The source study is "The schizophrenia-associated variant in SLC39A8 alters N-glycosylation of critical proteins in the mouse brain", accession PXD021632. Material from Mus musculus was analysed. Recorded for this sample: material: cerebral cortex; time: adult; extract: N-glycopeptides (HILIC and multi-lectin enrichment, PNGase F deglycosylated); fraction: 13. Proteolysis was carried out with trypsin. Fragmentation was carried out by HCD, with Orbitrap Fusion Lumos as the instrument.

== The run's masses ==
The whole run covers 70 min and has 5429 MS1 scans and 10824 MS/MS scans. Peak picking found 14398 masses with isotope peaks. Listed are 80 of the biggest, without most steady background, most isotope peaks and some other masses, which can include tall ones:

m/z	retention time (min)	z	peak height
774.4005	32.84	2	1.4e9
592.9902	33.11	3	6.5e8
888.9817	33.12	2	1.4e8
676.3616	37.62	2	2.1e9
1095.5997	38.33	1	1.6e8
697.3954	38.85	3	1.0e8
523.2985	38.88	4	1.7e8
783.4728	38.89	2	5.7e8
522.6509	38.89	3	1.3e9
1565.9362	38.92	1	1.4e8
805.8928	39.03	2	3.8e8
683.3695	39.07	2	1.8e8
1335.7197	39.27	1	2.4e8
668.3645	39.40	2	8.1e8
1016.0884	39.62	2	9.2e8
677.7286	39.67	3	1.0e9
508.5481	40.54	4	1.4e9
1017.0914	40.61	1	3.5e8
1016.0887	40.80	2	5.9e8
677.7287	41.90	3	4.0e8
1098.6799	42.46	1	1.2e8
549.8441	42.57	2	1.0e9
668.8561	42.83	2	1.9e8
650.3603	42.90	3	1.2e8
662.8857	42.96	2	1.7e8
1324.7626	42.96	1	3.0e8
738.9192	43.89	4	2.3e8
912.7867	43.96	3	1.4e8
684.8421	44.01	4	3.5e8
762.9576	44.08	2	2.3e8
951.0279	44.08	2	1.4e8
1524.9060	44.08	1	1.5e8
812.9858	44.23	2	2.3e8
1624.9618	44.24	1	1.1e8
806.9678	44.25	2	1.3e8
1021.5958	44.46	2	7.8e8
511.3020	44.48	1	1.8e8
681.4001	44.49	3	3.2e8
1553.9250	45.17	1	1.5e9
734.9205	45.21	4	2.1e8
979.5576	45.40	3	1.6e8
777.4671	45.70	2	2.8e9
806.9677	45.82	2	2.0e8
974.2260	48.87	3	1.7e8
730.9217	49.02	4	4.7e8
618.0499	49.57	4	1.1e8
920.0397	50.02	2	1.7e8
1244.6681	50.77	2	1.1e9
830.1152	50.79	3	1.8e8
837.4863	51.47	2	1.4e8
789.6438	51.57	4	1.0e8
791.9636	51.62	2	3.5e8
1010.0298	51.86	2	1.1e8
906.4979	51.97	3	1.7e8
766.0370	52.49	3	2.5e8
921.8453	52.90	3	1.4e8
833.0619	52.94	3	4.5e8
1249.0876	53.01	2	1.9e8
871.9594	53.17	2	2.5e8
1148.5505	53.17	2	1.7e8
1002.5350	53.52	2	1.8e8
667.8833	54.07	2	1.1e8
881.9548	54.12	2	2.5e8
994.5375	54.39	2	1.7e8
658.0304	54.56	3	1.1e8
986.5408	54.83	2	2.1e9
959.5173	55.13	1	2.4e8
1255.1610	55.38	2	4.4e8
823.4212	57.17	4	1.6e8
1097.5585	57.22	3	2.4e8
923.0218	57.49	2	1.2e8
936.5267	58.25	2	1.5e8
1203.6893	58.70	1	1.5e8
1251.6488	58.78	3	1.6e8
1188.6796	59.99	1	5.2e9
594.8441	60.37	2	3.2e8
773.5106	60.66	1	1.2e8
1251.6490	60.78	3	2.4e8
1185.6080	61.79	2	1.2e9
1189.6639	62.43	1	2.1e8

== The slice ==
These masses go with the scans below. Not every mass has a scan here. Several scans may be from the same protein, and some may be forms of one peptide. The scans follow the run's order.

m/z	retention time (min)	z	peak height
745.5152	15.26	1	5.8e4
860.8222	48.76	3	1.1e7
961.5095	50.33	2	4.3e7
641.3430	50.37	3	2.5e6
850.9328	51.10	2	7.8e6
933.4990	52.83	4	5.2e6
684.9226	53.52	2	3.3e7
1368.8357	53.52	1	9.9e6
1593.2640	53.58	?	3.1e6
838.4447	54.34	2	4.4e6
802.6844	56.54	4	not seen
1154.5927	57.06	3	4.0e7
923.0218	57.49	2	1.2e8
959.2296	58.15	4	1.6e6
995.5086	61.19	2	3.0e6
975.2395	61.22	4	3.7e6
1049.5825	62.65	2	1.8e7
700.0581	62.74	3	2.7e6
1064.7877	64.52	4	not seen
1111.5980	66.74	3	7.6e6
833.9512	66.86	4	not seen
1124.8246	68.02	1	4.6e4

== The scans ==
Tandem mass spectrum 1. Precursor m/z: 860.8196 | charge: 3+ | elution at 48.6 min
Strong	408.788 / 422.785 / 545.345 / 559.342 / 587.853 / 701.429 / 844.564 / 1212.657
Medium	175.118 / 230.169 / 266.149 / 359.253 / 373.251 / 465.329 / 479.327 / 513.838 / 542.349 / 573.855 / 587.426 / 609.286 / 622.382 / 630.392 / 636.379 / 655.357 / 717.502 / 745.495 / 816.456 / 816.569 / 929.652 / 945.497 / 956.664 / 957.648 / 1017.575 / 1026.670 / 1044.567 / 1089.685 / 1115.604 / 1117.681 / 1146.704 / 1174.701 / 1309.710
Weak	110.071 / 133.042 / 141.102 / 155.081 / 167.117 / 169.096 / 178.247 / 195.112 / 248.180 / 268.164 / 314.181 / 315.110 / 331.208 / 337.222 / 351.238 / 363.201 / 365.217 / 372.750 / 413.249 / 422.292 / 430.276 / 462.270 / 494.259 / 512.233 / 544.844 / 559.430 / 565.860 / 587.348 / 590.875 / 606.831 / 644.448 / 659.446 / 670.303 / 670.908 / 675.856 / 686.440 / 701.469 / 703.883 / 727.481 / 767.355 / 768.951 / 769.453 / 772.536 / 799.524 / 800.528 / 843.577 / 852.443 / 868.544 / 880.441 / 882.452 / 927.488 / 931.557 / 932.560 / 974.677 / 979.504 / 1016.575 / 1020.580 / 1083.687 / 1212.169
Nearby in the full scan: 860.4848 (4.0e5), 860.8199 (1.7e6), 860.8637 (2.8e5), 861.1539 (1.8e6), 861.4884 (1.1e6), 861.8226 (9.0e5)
Candidate sequences:
* [+229.1629]-K[+229.1629]GTVLC[+57.0215]GPPPAVEN[+0.9840]ASLVGVR, confident, 99%
Protein: Neurocan core protein (Ncan, P55066)
Matched peaks: 587.853 b7++, 701.429 y7, 559.342 b6++, 1212.657 y12, 422.785 b4++, 844.564 b4, 479.327 b5++, 373.251 b3++, 945.497 y9, 957.648 b5, 1174.701 b7, 745.495 b3, 1044.567 y10, 816.456 y8, 1115.604 y11, 655.357 y13++, 816.569 a4, 636.379 b8++, 1089.685 a6, 230.169 whole tag, 587.426 b1, 1117.681 b6, 1309.710 y13, 717.502 a3, 929.652 a5, 175.118 y1, 630.392 y6, 609.286 internal-PPAVEN[+0.9840], 266.149 internal-PPA, 1146.704 a7, 769.453 b11++ iso1, 606.831 y12++, 644.448 b2, 768.951 b11++, 365.217 internal-PPAV, 331.208 y3, 494.259 internal-PPAVE, 155.081 internal-GP, 927.488 y9-H2O, 559.430 a1, 430.276 y4, 169.096 internal-PA, 512.233 internal-PAVEN[+0.9840], 167.117 internal-PP-CO, 703.883 y14++, 413.249 y4-NH3, 315.110 internal-C[+57.0215]GP, 727.481 b3-H2O, 314.181 y3-NH3, 268.164 internal-PAV, 363.201 internal-PPPA, 462.270 internal-PPPAV, 133.042 C(cam) immonium, 141.102 internal-PA-CO, 195.112 internal-PP

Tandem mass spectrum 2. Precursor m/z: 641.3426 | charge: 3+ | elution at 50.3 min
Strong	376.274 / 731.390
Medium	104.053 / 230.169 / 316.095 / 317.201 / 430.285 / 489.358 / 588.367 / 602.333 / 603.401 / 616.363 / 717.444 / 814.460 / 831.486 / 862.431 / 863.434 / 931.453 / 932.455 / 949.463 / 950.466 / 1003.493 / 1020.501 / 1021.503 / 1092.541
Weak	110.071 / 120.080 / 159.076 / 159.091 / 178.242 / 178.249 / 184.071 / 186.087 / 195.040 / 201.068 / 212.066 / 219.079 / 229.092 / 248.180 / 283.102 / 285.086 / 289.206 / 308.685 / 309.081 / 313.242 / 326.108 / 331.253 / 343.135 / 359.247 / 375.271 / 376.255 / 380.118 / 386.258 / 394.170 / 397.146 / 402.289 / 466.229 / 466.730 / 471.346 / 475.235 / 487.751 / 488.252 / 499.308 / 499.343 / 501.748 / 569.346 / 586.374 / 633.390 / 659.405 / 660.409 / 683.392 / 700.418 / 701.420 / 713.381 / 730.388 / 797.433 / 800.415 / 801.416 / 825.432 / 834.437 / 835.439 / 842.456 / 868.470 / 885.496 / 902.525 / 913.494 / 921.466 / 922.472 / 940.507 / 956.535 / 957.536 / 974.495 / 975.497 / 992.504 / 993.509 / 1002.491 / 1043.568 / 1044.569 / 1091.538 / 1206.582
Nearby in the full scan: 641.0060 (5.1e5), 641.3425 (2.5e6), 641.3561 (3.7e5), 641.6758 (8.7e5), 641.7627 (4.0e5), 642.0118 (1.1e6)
Candidate sequences:
* [+229.1629]-SLWN[+0.9840]MSAANNNIK[+229.1629], confident, 99%
Protein: Oligodendrocyte-myelin glycoprotein (Omg, Q63912)
Matched peaks: 731.390 b4, 376.274 y1, 489.358 y2, 230.169 whole tag, 863.434 b5 iso1, 931.453 b6-H2O, 616.363 b3, 950.466 b6 iso1, 862.431 b5, 430.285 b2, 949.463 b6, 603.401 y3, 317.201 b1, 717.444 y4, 104.053 M immonium, 814.460 y5-NH3, 831.486 y5, 1020.501 b7, 588.367 a3, 229.092 internal-NN, 885.496 y6-NH3, 700.418 y4-NH3, 1002.491 b7-H2O, 402.289 a2, 201.068 internal-MS-H2O, 921.466 a6, 1091.538 b8, 586.374 y3-NH3, 902.525 y6, 159.091 W immonium, 835.439 a5 iso1, 359.247 y1-NH3, 343.135 internal-NNN, 834.437 a5, 992.504 a7, 186.087 internal-AN, 219.079 internal-MS, 159.076 internal-SA, 713.381 b4-H2O, 471.346 y2-H2O, 289.206 a1, 956.535 y7-NH3, 1043.568 y8-NH3

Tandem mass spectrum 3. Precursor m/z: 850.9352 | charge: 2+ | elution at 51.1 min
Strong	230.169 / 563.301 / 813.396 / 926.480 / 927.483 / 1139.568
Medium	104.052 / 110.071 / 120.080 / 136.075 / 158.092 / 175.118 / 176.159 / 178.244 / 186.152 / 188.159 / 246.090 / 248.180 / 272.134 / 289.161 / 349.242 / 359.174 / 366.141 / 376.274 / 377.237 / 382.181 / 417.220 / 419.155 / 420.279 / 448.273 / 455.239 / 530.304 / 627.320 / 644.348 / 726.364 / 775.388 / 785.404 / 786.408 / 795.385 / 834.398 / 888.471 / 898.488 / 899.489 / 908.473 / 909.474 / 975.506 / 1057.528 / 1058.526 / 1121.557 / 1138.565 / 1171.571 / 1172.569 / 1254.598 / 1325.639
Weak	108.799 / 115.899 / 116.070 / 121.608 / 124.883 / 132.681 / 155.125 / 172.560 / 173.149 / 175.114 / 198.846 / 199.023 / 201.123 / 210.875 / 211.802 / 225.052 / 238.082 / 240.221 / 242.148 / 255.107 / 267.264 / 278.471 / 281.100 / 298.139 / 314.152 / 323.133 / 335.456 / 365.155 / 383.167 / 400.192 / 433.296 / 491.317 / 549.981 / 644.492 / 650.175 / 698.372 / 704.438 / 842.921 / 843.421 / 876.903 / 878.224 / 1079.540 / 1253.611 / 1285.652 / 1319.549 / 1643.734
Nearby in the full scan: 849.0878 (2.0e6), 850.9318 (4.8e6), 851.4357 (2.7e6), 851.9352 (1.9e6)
Candidate sequences:
* [+229.1629]-FAN[+0.9840]YSIMNLQNR, confident, 99%
Protein: Glutamate receptor ionotropic, NMDA 1 (Grin1, P35438)
Matched peaks: 230.169 whole tag, 563.301 b3, 813.396 b5, 927.483 b6 iso1, 926.480 b6, 377.237 b1, 175.118 y1, 349.242 a1, 1138.565 y9, 795.385 b5-H2O, 726.364 b4, 448.273 b2, 775.388 y6, 975.506 y8, 246.090 internal-MN, 530.304 y4, 417.220 y3, 272.134 y2-NH3, 120.080 F immonium, 908.473 b6-H2O, 136.075 Y immonium, 158.092 y1-NH3, 1171.571 b8, 888.471 y7, 359.174 internal-IMN, 289.161 y2, 644.348 y5, 1057.528 b7, 898.488 a6, 420.279 a2, 785.404 a5, 104.052 M immonium, 242.148 internal-LQ, 698.372 a4, 400.192 y3-NH3, 201.123 internal-SI

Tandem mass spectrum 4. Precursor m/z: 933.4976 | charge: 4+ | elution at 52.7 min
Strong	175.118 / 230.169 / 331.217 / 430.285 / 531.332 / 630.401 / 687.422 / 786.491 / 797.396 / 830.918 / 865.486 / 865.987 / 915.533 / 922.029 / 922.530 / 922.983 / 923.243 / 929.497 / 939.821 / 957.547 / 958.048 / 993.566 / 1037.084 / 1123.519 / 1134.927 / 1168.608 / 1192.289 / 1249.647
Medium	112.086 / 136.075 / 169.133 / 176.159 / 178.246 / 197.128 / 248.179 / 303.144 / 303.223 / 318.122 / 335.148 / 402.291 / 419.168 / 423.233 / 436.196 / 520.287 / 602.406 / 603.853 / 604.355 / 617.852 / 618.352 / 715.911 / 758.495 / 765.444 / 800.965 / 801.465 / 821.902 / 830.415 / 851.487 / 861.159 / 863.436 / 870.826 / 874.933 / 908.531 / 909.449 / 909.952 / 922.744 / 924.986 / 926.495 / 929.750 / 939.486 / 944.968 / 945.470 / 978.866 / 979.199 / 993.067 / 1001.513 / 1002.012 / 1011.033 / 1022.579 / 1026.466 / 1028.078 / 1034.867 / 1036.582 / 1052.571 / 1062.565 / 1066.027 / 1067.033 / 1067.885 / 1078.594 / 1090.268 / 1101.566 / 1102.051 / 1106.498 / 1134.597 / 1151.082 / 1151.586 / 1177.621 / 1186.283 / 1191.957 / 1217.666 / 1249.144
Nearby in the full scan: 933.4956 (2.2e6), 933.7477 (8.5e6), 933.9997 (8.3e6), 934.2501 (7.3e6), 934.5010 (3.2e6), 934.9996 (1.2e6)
Candidate sequences:
* [+229.1629]-TVTVGVEYRPVVAELAASPPSVRPGGN[+0.9840]FTLTC[+57.0215]R, confident, 98%
Protein: Intercellular adhesion molecule 5 (Icam5, Q60625)
Matched peaks: 865.987 b14++ iso1, 797.396 y6, 915.533 b7, 1249.647 y24++ iso1, 865.486 b14++, 1123.519 y10, 687.422 b5, 230.169 whole tag, 922.530 b15++ iso1, 958.048 b16++ iso1, 1037.084 b18++ iso1, 331.217 b1, 786.491 b6, 531.332 b3, 993.566 b17++ iso1, 957.547 b16++, 430.285 b2, 630.401 b4, 922.029 b15++, 175.118 y1, 830.918 y15++ iso1, 979.199 b27+++ iso1, 821.902 y15-NH3++, 1002.012 y19++ iso1, 618.352 b9++ iso1, 1249.144 y24++, 617.852 b9++, 1151.586 y22++ iso1, 1036.582 b18++, 801.465 b13++ iso1, 830.415 y15++, 993.067 b17++, 939.486 y26+++, 800.965 b13++, 909.952 y17++ iso1, 1001.513 y19++, 1186.283 b32+++, 402.291 a2, 136.075 Y immonium, 318.122 y2-NH3, 1217.666 b9-NH3, 303.223 a1, 197.128 internal-PV, 169.133 internal-PV-CO, 978.866 b27+++, 909.449 y17++, 765.444 b12++, 715.911 b11++, 1078.594 b8, 335.148 y2, 112.086 R-NH3 immonium, 944.968 y18++, 436.196 y3, 419.168 y3-NH3, 602.406 a4, 758.495 a6, 1026.466 y9, 1106.498 y10-NH3, 1066.027 y20++, 1151.082 y22++

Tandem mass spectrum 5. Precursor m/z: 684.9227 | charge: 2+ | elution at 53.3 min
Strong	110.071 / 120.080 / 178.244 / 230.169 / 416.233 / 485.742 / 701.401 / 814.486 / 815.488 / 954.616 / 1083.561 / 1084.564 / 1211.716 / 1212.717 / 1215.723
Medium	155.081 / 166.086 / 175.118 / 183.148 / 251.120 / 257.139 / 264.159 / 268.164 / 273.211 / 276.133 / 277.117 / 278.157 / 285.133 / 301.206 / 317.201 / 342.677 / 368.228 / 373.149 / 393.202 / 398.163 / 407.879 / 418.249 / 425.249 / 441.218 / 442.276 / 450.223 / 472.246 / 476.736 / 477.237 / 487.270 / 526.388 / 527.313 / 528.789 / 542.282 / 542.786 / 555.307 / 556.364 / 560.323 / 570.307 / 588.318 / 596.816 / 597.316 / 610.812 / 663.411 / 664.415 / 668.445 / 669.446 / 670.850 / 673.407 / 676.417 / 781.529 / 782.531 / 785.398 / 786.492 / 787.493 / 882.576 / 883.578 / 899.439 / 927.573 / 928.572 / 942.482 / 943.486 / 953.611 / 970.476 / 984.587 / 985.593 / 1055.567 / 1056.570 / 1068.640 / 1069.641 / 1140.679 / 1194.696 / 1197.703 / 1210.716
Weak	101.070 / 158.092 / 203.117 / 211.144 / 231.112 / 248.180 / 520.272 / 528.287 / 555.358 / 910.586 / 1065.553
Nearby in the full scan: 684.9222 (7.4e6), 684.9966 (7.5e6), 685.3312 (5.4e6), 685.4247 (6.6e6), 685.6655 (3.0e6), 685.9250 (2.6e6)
Candidate sequences:
* [+229.1629]-AN[+0.9840]ATLLLGPLR, confident, 99%
Protein: Neurocan core protein (Ncan, P55066)
Matched peaks: 701.401 b5, 814.486 b6, 230.169 whole tag, 416.233 b2, 588.318 b4, 175.118 y1, 953.611 y9, 425.249 y4-NH3, 368.228 y3-NH3, 487.270 b3, 984.587 b8, 301.206 b1, 442.276 y4, 673.407 a5, 273.211 a1, 1068.640 y10, 668.445 y6, 560.323 a4, 927.573 b7, 268.164 internal-LGP, 570.307 b4-H2O, 786.492 a6, 882.576 y8, 781.529 y7, 555.358 y5, 158.092 y1-NH3

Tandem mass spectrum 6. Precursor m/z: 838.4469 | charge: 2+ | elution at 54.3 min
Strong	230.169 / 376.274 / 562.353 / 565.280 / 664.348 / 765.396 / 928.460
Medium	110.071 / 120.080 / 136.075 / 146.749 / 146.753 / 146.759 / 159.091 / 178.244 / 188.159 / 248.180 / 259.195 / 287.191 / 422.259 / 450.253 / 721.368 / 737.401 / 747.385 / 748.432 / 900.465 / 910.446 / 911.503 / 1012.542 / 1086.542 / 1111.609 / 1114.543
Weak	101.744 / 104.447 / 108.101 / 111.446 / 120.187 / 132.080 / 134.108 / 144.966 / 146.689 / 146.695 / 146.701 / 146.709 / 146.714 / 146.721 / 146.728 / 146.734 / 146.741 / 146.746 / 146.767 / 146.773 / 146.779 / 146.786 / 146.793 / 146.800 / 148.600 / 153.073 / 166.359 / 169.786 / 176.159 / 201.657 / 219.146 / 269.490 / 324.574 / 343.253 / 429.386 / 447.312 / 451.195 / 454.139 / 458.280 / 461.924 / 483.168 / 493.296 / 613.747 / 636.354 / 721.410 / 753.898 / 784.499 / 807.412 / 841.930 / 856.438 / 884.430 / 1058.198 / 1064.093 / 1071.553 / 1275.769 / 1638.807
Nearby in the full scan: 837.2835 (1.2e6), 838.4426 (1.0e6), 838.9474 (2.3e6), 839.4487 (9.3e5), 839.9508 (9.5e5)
Candidate sequences:
* [+229.1629]-GYN[+0.9840]VTYWWK[+229.1629], confident, 99%
Protein: Neural cell adhesion molecule L1 (L1cam, P11627)
Matched peaks: 565.280 b3, 230.169 whole tag, 765.396 b5, 562.353 y2, 376.274 y1, 664.348 b4, 928.460 b6, 748.432 y3, 900.465 a6, 1012.542 y5, 1086.542 a7, 422.259 a2, 287.191 b1, 159.091 W immonium, 910.446 b6-H2O, 911.503 y4, 1114.543 b7, 747.385 b5-H2O, 136.075 Y immonium, 1111.609 y6, 450.253 b2, 737.401 a5, 259.195 a1, 636.354 a4, 451.195 internal-TYW

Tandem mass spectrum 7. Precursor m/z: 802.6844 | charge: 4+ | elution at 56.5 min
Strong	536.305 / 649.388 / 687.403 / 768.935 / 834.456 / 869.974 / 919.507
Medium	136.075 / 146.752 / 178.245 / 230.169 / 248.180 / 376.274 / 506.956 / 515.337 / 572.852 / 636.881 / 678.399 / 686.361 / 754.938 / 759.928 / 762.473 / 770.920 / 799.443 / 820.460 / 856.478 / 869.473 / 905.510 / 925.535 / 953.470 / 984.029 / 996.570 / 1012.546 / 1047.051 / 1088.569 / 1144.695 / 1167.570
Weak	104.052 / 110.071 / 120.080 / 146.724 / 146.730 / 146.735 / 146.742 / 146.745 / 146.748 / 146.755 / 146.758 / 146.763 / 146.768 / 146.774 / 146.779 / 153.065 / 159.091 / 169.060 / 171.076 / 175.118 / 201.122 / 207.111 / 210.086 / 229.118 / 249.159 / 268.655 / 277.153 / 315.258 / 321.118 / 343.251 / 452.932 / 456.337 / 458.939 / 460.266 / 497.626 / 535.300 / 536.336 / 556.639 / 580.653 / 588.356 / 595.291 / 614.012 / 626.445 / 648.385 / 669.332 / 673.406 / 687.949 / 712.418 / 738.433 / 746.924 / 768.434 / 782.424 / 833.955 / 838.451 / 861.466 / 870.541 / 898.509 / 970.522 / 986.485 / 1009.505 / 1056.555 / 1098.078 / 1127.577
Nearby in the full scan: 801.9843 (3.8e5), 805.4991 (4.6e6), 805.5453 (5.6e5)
Candidate sequences:
* [+229.1629]-ILTK[+229.1629]DN[+0.9840]QTYMAVEGSTAYLLC[+57.0215]K[+229.1629], confident, 98%
Protein: Neural cell adhesion molecule L1 (L1cam, P11627)
Matched peaks: 869.974 b11++, 536.305 y2, 649.388 y3, 834.456 b10++, 768.935 b9++, 687.403 b8++, 919.507 b12++, 136.075 Y immonium, 376.274 y1, 762.473 y4, 925.535 y5, 230.169 whole tag, 572.852 b6++, 678.399 b8-H2O++, 984.029 b13++, 770.920 y12++, 1012.546 b14++, 636.881 b7++, 515.337 b5++, 996.570 y6, 1047.051 b15-H2O++, 1144.695 b6, 759.928 b9-H2O++, 456.337 b2, 249.159 internal-YL-CO, 343.251 b1, 861.466 b11-NH3++, 229.118 internal-VE, 277.153 internal-YL, 104.052 M immonium, 315.258 a1, 201.122 internal-VE-CO, 268.655 y2++

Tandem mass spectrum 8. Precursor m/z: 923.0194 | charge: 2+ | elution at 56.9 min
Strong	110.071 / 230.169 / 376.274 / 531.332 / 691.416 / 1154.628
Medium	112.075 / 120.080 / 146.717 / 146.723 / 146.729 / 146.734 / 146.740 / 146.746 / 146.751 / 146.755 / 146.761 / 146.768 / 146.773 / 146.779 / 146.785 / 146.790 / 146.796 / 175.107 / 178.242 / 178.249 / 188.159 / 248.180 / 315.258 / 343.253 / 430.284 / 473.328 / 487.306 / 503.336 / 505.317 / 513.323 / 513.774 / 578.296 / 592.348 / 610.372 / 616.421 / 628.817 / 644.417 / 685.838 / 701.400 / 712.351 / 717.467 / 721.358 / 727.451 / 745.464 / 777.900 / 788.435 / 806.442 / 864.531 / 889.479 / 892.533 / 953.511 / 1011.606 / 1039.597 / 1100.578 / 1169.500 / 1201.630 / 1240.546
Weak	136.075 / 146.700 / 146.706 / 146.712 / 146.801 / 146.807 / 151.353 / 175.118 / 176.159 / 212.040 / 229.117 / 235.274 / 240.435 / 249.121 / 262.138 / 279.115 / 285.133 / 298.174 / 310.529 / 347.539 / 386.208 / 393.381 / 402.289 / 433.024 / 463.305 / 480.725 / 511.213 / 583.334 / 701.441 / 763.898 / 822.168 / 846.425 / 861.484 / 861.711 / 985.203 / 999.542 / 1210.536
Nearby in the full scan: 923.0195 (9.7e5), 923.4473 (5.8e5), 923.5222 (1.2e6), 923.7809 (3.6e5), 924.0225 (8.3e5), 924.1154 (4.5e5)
Candidate sequences:
* [+229.1629]-ISTLTFFN[+0.9840]VSEK[+229.1629], confident, 99%
Protein: Opioid binding protein/cell adhesion molecule-like (Opcml, G5E8G3)
Matched peaks: 230.169 whole tag, 691.416 y4, 376.274 y1, 1154.628 b8, 531.332 b3, 343.253 b1, 592.348 y3, 315.258 a1, 430.284 b2, 745.464 b5, 644.417 b4, 953.511 y6, 806.442 y5, 505.317 y2, 1201.630 y8, 120.080 F immonium, 616.421 a4, 892.533 b6, 1100.578 y7, 503.336 a3, 727.451 b5-H2O, 487.306 y2-H2O, 1011.606 a7, 717.467 a5, 788.435 y5-H2O, 513.323 b3-H2O, 1039.597 b7, 864.531 a6, 511.213 internal-TFFN[+0.9840], 402.289 a2, 249.121 internal-TF

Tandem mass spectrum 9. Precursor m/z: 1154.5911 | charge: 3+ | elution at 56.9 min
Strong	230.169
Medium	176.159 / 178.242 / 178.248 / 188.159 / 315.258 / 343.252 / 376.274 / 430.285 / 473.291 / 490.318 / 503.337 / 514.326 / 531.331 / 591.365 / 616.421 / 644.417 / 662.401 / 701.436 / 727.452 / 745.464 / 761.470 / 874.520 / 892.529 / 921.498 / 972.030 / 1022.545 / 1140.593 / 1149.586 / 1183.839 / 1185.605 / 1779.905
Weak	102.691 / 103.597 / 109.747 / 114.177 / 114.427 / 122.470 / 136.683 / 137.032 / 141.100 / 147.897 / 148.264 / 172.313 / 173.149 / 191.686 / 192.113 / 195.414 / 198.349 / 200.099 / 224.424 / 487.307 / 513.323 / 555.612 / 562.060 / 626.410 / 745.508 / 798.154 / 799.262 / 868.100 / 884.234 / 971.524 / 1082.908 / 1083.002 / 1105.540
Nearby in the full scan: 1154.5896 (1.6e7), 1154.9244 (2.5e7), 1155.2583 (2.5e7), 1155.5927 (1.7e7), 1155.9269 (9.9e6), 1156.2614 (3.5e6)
Against scan 8, the neutral mass is about 1616.73 Da heavier. Recurring here: that scan's b1, b2, b3, b4, b5, b6 and y1.
Candidate sequences:
* [+229.1629]-ISTLTFFN[+0.9840]VSEK[+229.1629]DYGN[+0.9840]YTC[+57.0215]VATNK[+229.1629], likely, 65%
* [+229.1629]-ISTLTFFN[+0.9840]VSEK[+229.1629]DYGNYTC[+57.0215]VATNK[+229.1629] via the M+1 peak, unlikely, 10%
* none of these, unlikely, 25%
The 1 Da shift has two readings: isotope or deamidation.
Protein: Opioid binding protein/cell adhesion molecule-like (Opcml, G5E8G3), if the peptide is right
Matched peaks, taking the likeliest candidate: 230.169 whole tag, 315.258 a1, 343.252 b1, 376.274 y1, 662.401 y4, 531.331 b3, 591.365 y3, 430.285 b2, 745.464 b5, 490.318 y2, 644.417 b4, 616.421 a4, 921.498 y6, 727.452 b5-H2O, 892.529 b6, 1022.545 y7, 503.337 a3, 1185.605 y8, 761.470 y5, 473.291 y2-NH3, 874.520 b6-H2O, 626.410 b4-H2O, 487.307 internal-EK[+229.1629], 971.524 b13++, 513.323 b3-H2O

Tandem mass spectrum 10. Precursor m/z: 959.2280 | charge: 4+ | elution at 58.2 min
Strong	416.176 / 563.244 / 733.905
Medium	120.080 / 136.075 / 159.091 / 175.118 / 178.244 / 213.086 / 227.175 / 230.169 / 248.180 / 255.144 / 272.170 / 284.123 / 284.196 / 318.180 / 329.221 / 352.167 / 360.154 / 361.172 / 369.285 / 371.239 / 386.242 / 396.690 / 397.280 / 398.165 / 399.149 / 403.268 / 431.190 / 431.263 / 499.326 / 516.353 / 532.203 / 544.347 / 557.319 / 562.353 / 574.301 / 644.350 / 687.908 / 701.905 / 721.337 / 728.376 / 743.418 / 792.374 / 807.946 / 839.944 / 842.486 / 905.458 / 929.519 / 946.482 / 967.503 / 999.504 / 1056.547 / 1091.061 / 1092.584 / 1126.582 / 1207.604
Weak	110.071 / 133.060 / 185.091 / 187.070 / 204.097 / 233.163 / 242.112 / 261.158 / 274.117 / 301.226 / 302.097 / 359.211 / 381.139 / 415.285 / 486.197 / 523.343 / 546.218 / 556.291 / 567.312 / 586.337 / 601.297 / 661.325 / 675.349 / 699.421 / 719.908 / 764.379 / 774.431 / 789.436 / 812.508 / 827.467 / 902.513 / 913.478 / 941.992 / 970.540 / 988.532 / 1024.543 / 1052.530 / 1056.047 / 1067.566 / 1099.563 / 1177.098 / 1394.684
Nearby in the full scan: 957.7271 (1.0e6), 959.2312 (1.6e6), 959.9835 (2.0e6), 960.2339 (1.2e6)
Candidate sequences:
* [+229.1629]-EGGTM[+15.9949]ALFGK[+229.1629]PDFGN[+0.9840]ISATAGEN[+0.9840]YSVVSWVPR, probable, 95%
Protein: Neural cell adhesion molecule L1 (L1cam, P11627)
Matched peaks: 733.905 b10++, 743.418 y6, 644.350 y5, 999.504 b15++, 792.374 b6, 929.519 y8, 272.170 y2, 318.180 internal-LFG, 230.169 whole tag, 120.080 F immonium, 842.486 y7, 1092.584 y9, 371.239 y3, 1056.547 b16++ iso1, 574.301 b4, 557.319 y4, 905.458 b7, 839.944 b12++, 360.154 internal-PDF, 136.075 Y immonium, 175.118 y1, 721.337 b5, 532.203 internal-PDFGN[+0.9840], 1207.604 y10, 255.144 y2-NH3, 159.091 W immonium, 728.376 b6-CH4SO, 562.353 internal-FGK[+229.1629], 1024.543 a8, 359.211 b1, 1056.047 b16++, 1099.563 b17++, 1052.530 b8, 764.379 a6, 913.478 b13++, 988.532 b8-CH4SO, 1177.098 b19-NH3++, 941.992 b14++, 302.097 internal-GEN[+0.9840], 556.291 b4-H2O

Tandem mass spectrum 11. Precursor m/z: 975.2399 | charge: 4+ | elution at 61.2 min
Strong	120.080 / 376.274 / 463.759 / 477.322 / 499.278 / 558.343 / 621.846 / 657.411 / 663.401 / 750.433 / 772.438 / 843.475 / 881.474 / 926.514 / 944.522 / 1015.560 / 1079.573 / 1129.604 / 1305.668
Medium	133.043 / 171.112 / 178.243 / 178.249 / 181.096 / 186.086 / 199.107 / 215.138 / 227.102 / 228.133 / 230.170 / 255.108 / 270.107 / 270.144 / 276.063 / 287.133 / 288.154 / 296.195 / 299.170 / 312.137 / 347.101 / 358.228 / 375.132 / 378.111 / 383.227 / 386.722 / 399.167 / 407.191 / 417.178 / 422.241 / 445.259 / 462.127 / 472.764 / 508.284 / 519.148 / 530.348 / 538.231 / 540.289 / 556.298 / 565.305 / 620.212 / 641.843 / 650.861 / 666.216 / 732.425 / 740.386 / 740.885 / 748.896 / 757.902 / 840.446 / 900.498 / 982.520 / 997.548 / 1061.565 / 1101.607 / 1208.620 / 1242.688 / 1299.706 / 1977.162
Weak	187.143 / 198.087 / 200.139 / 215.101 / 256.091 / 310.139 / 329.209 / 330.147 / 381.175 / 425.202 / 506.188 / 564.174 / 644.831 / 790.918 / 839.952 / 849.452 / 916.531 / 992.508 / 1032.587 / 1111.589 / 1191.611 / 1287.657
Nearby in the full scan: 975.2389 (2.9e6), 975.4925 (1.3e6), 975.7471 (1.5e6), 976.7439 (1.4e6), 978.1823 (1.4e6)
Candidate sequences:
* [+229.1629]-QSIVN[+0.9840]ATANLGQSVTLVC[+57.0215]DADGFPEPTMSWTK[+229.1629] via the M+1 peak, probable, 90%
Protein: Neural cell adhesion molecule 1 (Ncam1, P13595)
Matched peaks: 772.438 b5, 1079.573 y7, 750.433 y4, 477.322 y2, 843.475 b6, 657.411 b4, 944.522 b7, 1129.604 b9, 558.343 b3, 663.401 y3, 376.274 y1, 1015.560 b8, 881.474 y5, 1305.668 y9, 120.080 F immonium, 926.514 b7-H2O, 199.107 internal-PT, 1242.688 b10, 997.548 b8-H2O, 227.102 internal-PE, 982.520 y6, 230.170 whole tag, 347.101 internal-C[+57.0215]DA, 276.063 internal-C[+57.0215]D, 445.259 b2, 540.289 y7++, 358.228 b1, 462.127 internal-C[+57.0215]DAD, 1299.706 b11, 181.096 internal-PT-H2O, 171.112 internal-LG, 312.137 internal-PTM-H2O, 530.348 a3, 270.144 internal-SVT-H2O, 417.178 internal-DGFP, 186.086 internal-AN, 299.170 internal-ANL, 1061.565 y7-H2O, 287.133 internal-TAN, 375.132 internal-VC[+57.0215]D, 228.133 internal-NL, 133.043 C(cam) immonium, 1101.607 a9, 732.425 y4-H2O, 1208.620 y8, 215.138 internal-TL, 288.154 internal-SVT, 200.139 internal-NL-CO, 215.101 internal-VN[+0.9840], 187.143 internal-TL-CO, 1287.657 y9-H2O, 916.531 a7, 330.147 internal-PTM, 425.202 internal-PEPT, 1111.589 b9-H2O

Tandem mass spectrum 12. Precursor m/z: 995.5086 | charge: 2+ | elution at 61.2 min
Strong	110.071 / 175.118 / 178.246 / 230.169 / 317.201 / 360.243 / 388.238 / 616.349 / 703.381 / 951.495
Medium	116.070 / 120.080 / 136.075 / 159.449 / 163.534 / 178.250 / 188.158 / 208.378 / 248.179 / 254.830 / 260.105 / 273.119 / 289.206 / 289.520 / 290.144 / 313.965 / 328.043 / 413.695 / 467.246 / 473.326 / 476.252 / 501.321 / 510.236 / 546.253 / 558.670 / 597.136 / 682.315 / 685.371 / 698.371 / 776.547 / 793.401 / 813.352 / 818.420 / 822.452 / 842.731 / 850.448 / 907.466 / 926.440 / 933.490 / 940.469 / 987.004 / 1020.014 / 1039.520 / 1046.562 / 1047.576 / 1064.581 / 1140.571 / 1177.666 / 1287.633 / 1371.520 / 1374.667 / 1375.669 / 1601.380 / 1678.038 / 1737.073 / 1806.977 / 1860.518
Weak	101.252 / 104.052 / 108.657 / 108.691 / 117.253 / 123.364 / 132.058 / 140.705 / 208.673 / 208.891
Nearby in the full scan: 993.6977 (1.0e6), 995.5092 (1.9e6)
Candidate sequences:
* [+229.1629]-SALDSFTLIMQTYN[+0.9840]R, confident, 99%
Protein: Exostosin-like 2 (Extl2, Q9ES89)
Matched peaks: 616.349 b4, 175.118 y1, 230.169 whole tag, 951.495 b7, 317.201 b1, 388.238 b2, 360.243 a2, 703.381 b5, 933.490 b7-H2O, 1064.581 b8, 501.321 b3, 926.440 y7, 289.206 a1, 822.452 a6, 120.080 F immonium, 850.448 b6, 1375.669 y11 iso1, 1177.666 b9, 1140.571 y9, 813.352 y6, 987.004 precursor-NH3++, 136.075 Y immonium, 473.326 a3, 1374.667 y11, 290.144 y2, 1039.520 y8, 682.315 y5, 1046.562 b8-H2O, 260.105 internal-MQ, 273.119 y2-NH3, 685.371 b5-H2O, 1287.633 y10, 104.052 M immonium

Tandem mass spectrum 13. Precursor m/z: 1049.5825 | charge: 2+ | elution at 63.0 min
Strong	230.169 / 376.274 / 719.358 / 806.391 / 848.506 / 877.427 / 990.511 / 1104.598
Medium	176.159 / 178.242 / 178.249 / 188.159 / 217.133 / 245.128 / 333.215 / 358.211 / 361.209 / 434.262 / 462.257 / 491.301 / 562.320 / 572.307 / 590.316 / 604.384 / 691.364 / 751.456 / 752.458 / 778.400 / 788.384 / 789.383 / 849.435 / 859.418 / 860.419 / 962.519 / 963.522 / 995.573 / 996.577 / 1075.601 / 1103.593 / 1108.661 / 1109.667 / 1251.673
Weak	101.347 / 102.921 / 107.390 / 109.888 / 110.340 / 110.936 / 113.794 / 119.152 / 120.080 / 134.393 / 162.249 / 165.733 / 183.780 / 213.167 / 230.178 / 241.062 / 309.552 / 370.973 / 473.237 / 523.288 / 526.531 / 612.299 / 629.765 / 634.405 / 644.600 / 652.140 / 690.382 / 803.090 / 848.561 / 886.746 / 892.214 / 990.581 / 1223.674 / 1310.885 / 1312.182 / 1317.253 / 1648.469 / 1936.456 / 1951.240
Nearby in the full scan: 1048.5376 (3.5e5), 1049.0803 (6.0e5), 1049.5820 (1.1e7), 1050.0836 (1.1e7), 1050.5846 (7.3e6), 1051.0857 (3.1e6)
Candidate sequences:
* [+229.1629]-MTQESALIFPFLN[+0.9840]K[+229.1629], confident, 99%
Protein: Cell adhesion molecule 3 (Cadm3, Q99N28)
Matched peaks: 230.169 whole tag, 376.274 y1, 990.511 b7, 877.427 b6, 848.506 y5, 806.391 b5, 719.358 b4, 361.209 b1, 996.577 y6 iso1, 995.573 y6, 1103.593 b8, 491.301 y2, 849.435 a6, 604.384 y3, 462.257 b2, 333.215 a1, 590.316 b3, 860.419 b6-H2O iso1, 691.364 a4, 859.418 b6-H2O, 562.320 a3, 245.128 internal-FP, 1109.667 y7 iso1, 1108.661 y7, 778.400 a5, 963.522 a7 iso1, 962.519 a7, 217.133 internal-FP-CO, 572.307 b3-H2O, 1075.601 a8, 434.262 a2, 788.384 b5-H2O, 751.456 y4, 358.211 internal-IFP, 473.237 internal-PFLN[+0.9840], 120.080 F immonium

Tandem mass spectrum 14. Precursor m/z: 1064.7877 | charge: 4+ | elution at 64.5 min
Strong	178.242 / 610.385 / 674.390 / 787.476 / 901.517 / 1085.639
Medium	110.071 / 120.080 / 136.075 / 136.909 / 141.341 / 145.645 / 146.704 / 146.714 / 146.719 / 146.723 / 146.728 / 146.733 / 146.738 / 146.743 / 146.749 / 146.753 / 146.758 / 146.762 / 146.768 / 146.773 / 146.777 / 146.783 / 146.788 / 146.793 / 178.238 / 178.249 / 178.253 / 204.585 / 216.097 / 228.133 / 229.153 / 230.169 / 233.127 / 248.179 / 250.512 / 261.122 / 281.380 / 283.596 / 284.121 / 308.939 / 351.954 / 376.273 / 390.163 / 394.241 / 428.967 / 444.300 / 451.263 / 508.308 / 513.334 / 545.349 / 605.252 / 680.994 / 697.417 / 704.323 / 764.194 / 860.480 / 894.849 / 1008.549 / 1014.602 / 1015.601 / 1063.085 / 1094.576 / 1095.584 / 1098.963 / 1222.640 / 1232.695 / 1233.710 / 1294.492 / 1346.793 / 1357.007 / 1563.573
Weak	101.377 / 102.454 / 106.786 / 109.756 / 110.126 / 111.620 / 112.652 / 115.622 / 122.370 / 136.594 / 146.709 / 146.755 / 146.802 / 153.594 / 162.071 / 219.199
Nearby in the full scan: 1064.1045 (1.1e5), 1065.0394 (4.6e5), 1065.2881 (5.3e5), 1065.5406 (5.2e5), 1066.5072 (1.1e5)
Candidate sequences:
* [+229.1629]-TLTEINIAFLPYESQVYSLDSADSFQSFYSPHK[+229.1629], probable, 90%
Protein: Syntaxin-binding protein 1 (Stxbp1, O08599)
Matched peaks: 901.517 b6, 674.390 b4, 610.385 y3, 1085.639 b8, 787.476 b5, 120.080 F immonium, 376.273 y1, 697.417 y4, 233.127 internal-PY-CO, 1015.601 b7 iso1, 860.480 y5, 1014.602 b7, 513.334 y2, 136.075 Y immonium, 261.122 internal-PY, 230.169 whole tag, 216.097 internal-SQ, 1233.710 b9 iso1, 1095.584 y7 iso1, 1094.576 y7, 390.163 internal-PYE, 605.252 internal-PYESQ, 1232.695 b9, 704.323 internal-PYESQV, 110.071 H immonium, 228.133 internal-IN, 545.349 b3, 444.300 b2, 1222.640 y8

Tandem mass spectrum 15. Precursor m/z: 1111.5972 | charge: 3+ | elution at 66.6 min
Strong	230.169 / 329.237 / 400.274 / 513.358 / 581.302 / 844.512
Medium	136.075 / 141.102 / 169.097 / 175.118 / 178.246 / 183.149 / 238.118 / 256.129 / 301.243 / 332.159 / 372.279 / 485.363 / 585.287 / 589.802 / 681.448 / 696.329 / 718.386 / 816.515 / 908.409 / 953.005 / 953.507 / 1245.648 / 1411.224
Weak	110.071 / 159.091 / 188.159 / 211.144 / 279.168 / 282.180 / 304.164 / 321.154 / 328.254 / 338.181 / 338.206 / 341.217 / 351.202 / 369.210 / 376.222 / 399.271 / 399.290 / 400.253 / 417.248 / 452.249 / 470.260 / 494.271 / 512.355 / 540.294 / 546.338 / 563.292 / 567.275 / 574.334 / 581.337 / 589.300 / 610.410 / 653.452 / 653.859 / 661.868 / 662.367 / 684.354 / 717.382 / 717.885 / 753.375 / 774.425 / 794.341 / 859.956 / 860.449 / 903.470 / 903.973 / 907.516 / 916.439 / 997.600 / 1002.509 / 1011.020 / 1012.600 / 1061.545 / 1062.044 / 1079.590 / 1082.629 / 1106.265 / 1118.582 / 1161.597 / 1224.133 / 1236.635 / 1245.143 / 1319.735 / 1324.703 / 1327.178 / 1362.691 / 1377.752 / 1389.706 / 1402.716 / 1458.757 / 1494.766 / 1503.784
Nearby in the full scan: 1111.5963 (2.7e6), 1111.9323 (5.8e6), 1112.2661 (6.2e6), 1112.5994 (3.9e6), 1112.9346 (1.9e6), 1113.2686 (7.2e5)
Candidate sequences:
* [+229.1629]-VALPAYPASLTDVSLVLSELRPN[+0.9840]DSGVYR, confident, 98%
Protein: Brevican core protein (Bcan, Q61361)
Matched peaks: 400.274 b2, 513.358 b3, 581.302 y5, 329.237 b1, 844.512 b6, 230.169 whole tag, 953.507 y17++ iso1, 681.448 b5, 696.329 y6, 301.243 a1, 485.363 a3, 953.005 y17++, 908.409 y8, 175.118 y1, 372.279 a2, 169.097 internal-PA, 816.515 a6, 585.287 internal-PASLTD, 332.159 internal-PAY, 136.075 Y immonium, 141.102 internal-PA-CO, 256.129 internal-PAS, 238.118 internal-PAS-H2O, 183.149 internal-LP-CO, 321.154 y2-NH3, 1245.143 y23++, 282.180 internal-ALP, 338.181 y2, 494.271 y4, 589.300 y10++, 653.452 a5, 610.410 b4, 563.292 y5-H2O, 1012.600 b8, 860.449 y15++ iso1, 1236.635 y23-NH3++, 211.144 internal-LP, 859.956 y15++, 470.260 internal-PASLT, 1458.757 y27-NH3++, 369.210 internal-PASL, 903.470 y16++

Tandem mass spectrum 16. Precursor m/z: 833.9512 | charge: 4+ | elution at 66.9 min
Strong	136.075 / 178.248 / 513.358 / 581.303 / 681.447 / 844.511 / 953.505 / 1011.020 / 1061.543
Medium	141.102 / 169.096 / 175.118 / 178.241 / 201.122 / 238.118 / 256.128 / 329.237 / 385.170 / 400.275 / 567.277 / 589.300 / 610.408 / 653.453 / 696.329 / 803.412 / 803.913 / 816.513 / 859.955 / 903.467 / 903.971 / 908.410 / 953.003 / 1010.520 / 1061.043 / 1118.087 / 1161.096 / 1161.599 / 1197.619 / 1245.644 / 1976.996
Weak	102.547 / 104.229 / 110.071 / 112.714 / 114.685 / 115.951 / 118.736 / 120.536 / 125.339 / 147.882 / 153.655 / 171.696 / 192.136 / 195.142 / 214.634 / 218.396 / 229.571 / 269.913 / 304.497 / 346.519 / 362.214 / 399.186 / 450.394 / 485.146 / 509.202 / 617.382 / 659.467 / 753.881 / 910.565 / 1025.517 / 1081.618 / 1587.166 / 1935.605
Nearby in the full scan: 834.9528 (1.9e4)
Same neutral mass as scan 15, at another charge and at about the same time. Recurring here: scan 15's y1, y5, y6, y8, y10++, y15++, y16++ and y17++.
Candidate sequences:
* [+229.1629]-VALPAYPASLTDVSLVLSELRPN[+0.9840]DSGVYR, confident, 98%
Protein: Brevican core protein (Bcan, Q61361)
Matched peaks: 681.447 b5, 844.511 b6, 513.358 b3, 136.075 Y immonium, 1061.543 y19++ iso1, 581.303 y5, 953.505 y17++ iso1, 1011.020 y18++ iso1, 400.275 b2, 903.971 y16++ iso1, 696.329 y6, 238.118 internal-PAS-H2O, 1161.599 y21++ iso1, 816.513 a6, 1061.043 y19++, 953.003 y17++, 903.467 y16++, 1010.520 y18++, 908.410 y8, 653.453 a5, 169.096 internal-PA, 256.128 internal-PAS, 589.300 y10++, 1161.096 y21++, 175.118 y1, 610.408 b4, 859.955 y15++, 141.102 internal-PA-CO, 329.237 b1, 803.913 y14++ iso1, 201.122 internal-SL, 803.412 y14++, 753.881 y13++, 1081.618 b9-H2O

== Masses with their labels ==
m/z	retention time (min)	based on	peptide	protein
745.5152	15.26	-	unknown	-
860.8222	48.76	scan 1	[+229.1629]-K[+229.1629]GTVLC[+57.0215]GPPPAVEN[+0.9840]ASLVGVR	Ncan
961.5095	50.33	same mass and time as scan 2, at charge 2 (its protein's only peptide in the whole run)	[+229.1629]-SLWN[+0.9840]MSAANNNIK[+229.1629]	Omg (rests on one peptide)
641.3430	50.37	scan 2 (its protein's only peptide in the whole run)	[+229.1629]-SLWN[+0.9840]MSAANNNIK[+229.1629]	Omg (rests on one peptide)
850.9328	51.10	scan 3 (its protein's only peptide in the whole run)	[+229.1629]-FAN[+0.9840]YSIMNLQNR	Grin1 (rests on one peptide)
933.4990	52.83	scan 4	[+229.1629]-TVTVGVEYRPVVAELAASPPSVRPGGN[+0.9840]FTLTC[+57.0215]R	Icam5
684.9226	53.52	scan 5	[+229.1629]-AN[+0.9840]ATLLLGPLR	Ncan
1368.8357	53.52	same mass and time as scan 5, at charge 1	[+229.1629]-AN[+0.9840]ATLLLGPLR	Ncan
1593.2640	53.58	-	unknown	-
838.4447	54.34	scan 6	[+229.1629]-GYN[+0.9840]VTYWWK[+229.1629]	L1cam
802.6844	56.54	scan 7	[+229.1629]-ILTK[+229.1629]DN[+0.9840]QTYMAVEGSTAYLLC[+57.0215]K[+229.1629]	L1cam
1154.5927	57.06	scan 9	[+229.1629]-ISTLTFFN[+0.9840]VSEK[+229.1629]DYGN[+0.9840]YTC[+57.0215]VATNK[+229.1629] (uncertain)	Opcml, if the peptide is right
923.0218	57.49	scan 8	[+229.1629]-ISTLTFFN[+0.9840]VSEK[+229.1629]	Opcml
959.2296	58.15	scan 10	[+229.1629]-EGGTM[+15.9949]ALFGK[+229.1629]PDFGN[+0.9840]ISATAGEN[+0.9840]YSVVSWVPR	L1cam
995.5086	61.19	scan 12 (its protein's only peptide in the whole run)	[+229.1629]-SALDSFTLIMQTYN[+0.9840]R	Extl2 (rests on one peptide)
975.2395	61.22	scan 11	[+229.1629]-QSIVN[+0.9840]ATANLGQSVTLVC[+57.0215]DADGFPEPTMSWTK[+229.1629] via the M+1 peak	Ncam1
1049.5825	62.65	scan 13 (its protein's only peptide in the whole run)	[+229.1629]-MTQESALIFPFLN[+0.9840]K[+229.1629]	Cadm3 (rests on one peptide)
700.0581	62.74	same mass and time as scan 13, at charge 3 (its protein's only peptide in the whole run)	[+229.1629]-MTQESALIFPFLN[+0.9840]K[+229.1629]	Cadm3 (rests on one peptide)
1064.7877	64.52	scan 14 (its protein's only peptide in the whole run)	[+229.1629]-TLTEINIAFLPYESQVYSLDSADSFQSFYSPHK[+229.1629]	Stxbp1 (rests on one peptide)
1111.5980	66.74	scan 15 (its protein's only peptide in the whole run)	[+229.1629]-VALPAYPASLTDVSLVLSELRPN[+0.9840]DSGVYR	Bcan (rests on one peptide)
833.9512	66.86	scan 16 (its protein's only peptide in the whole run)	[+229.1629]-VALPAYPASLTDVSLVLSELRPN[+0.9840]DSGVYR	Bcan (rests on one peptide)
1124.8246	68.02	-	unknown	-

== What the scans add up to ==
- Scans 1 and 5: 2 peptides of Neurocan core protein (Ncan, P55066). These scans cover residues 120-130 and 1162-1182 of its 1268 residues.
- Scans 6, 7 and 10: 3 peptides of Neural cell adhesion molecule L1 (L1cam, P11627). These scans cover residues 427-448, 846-854 and 1008-1039 of its 1260 residues.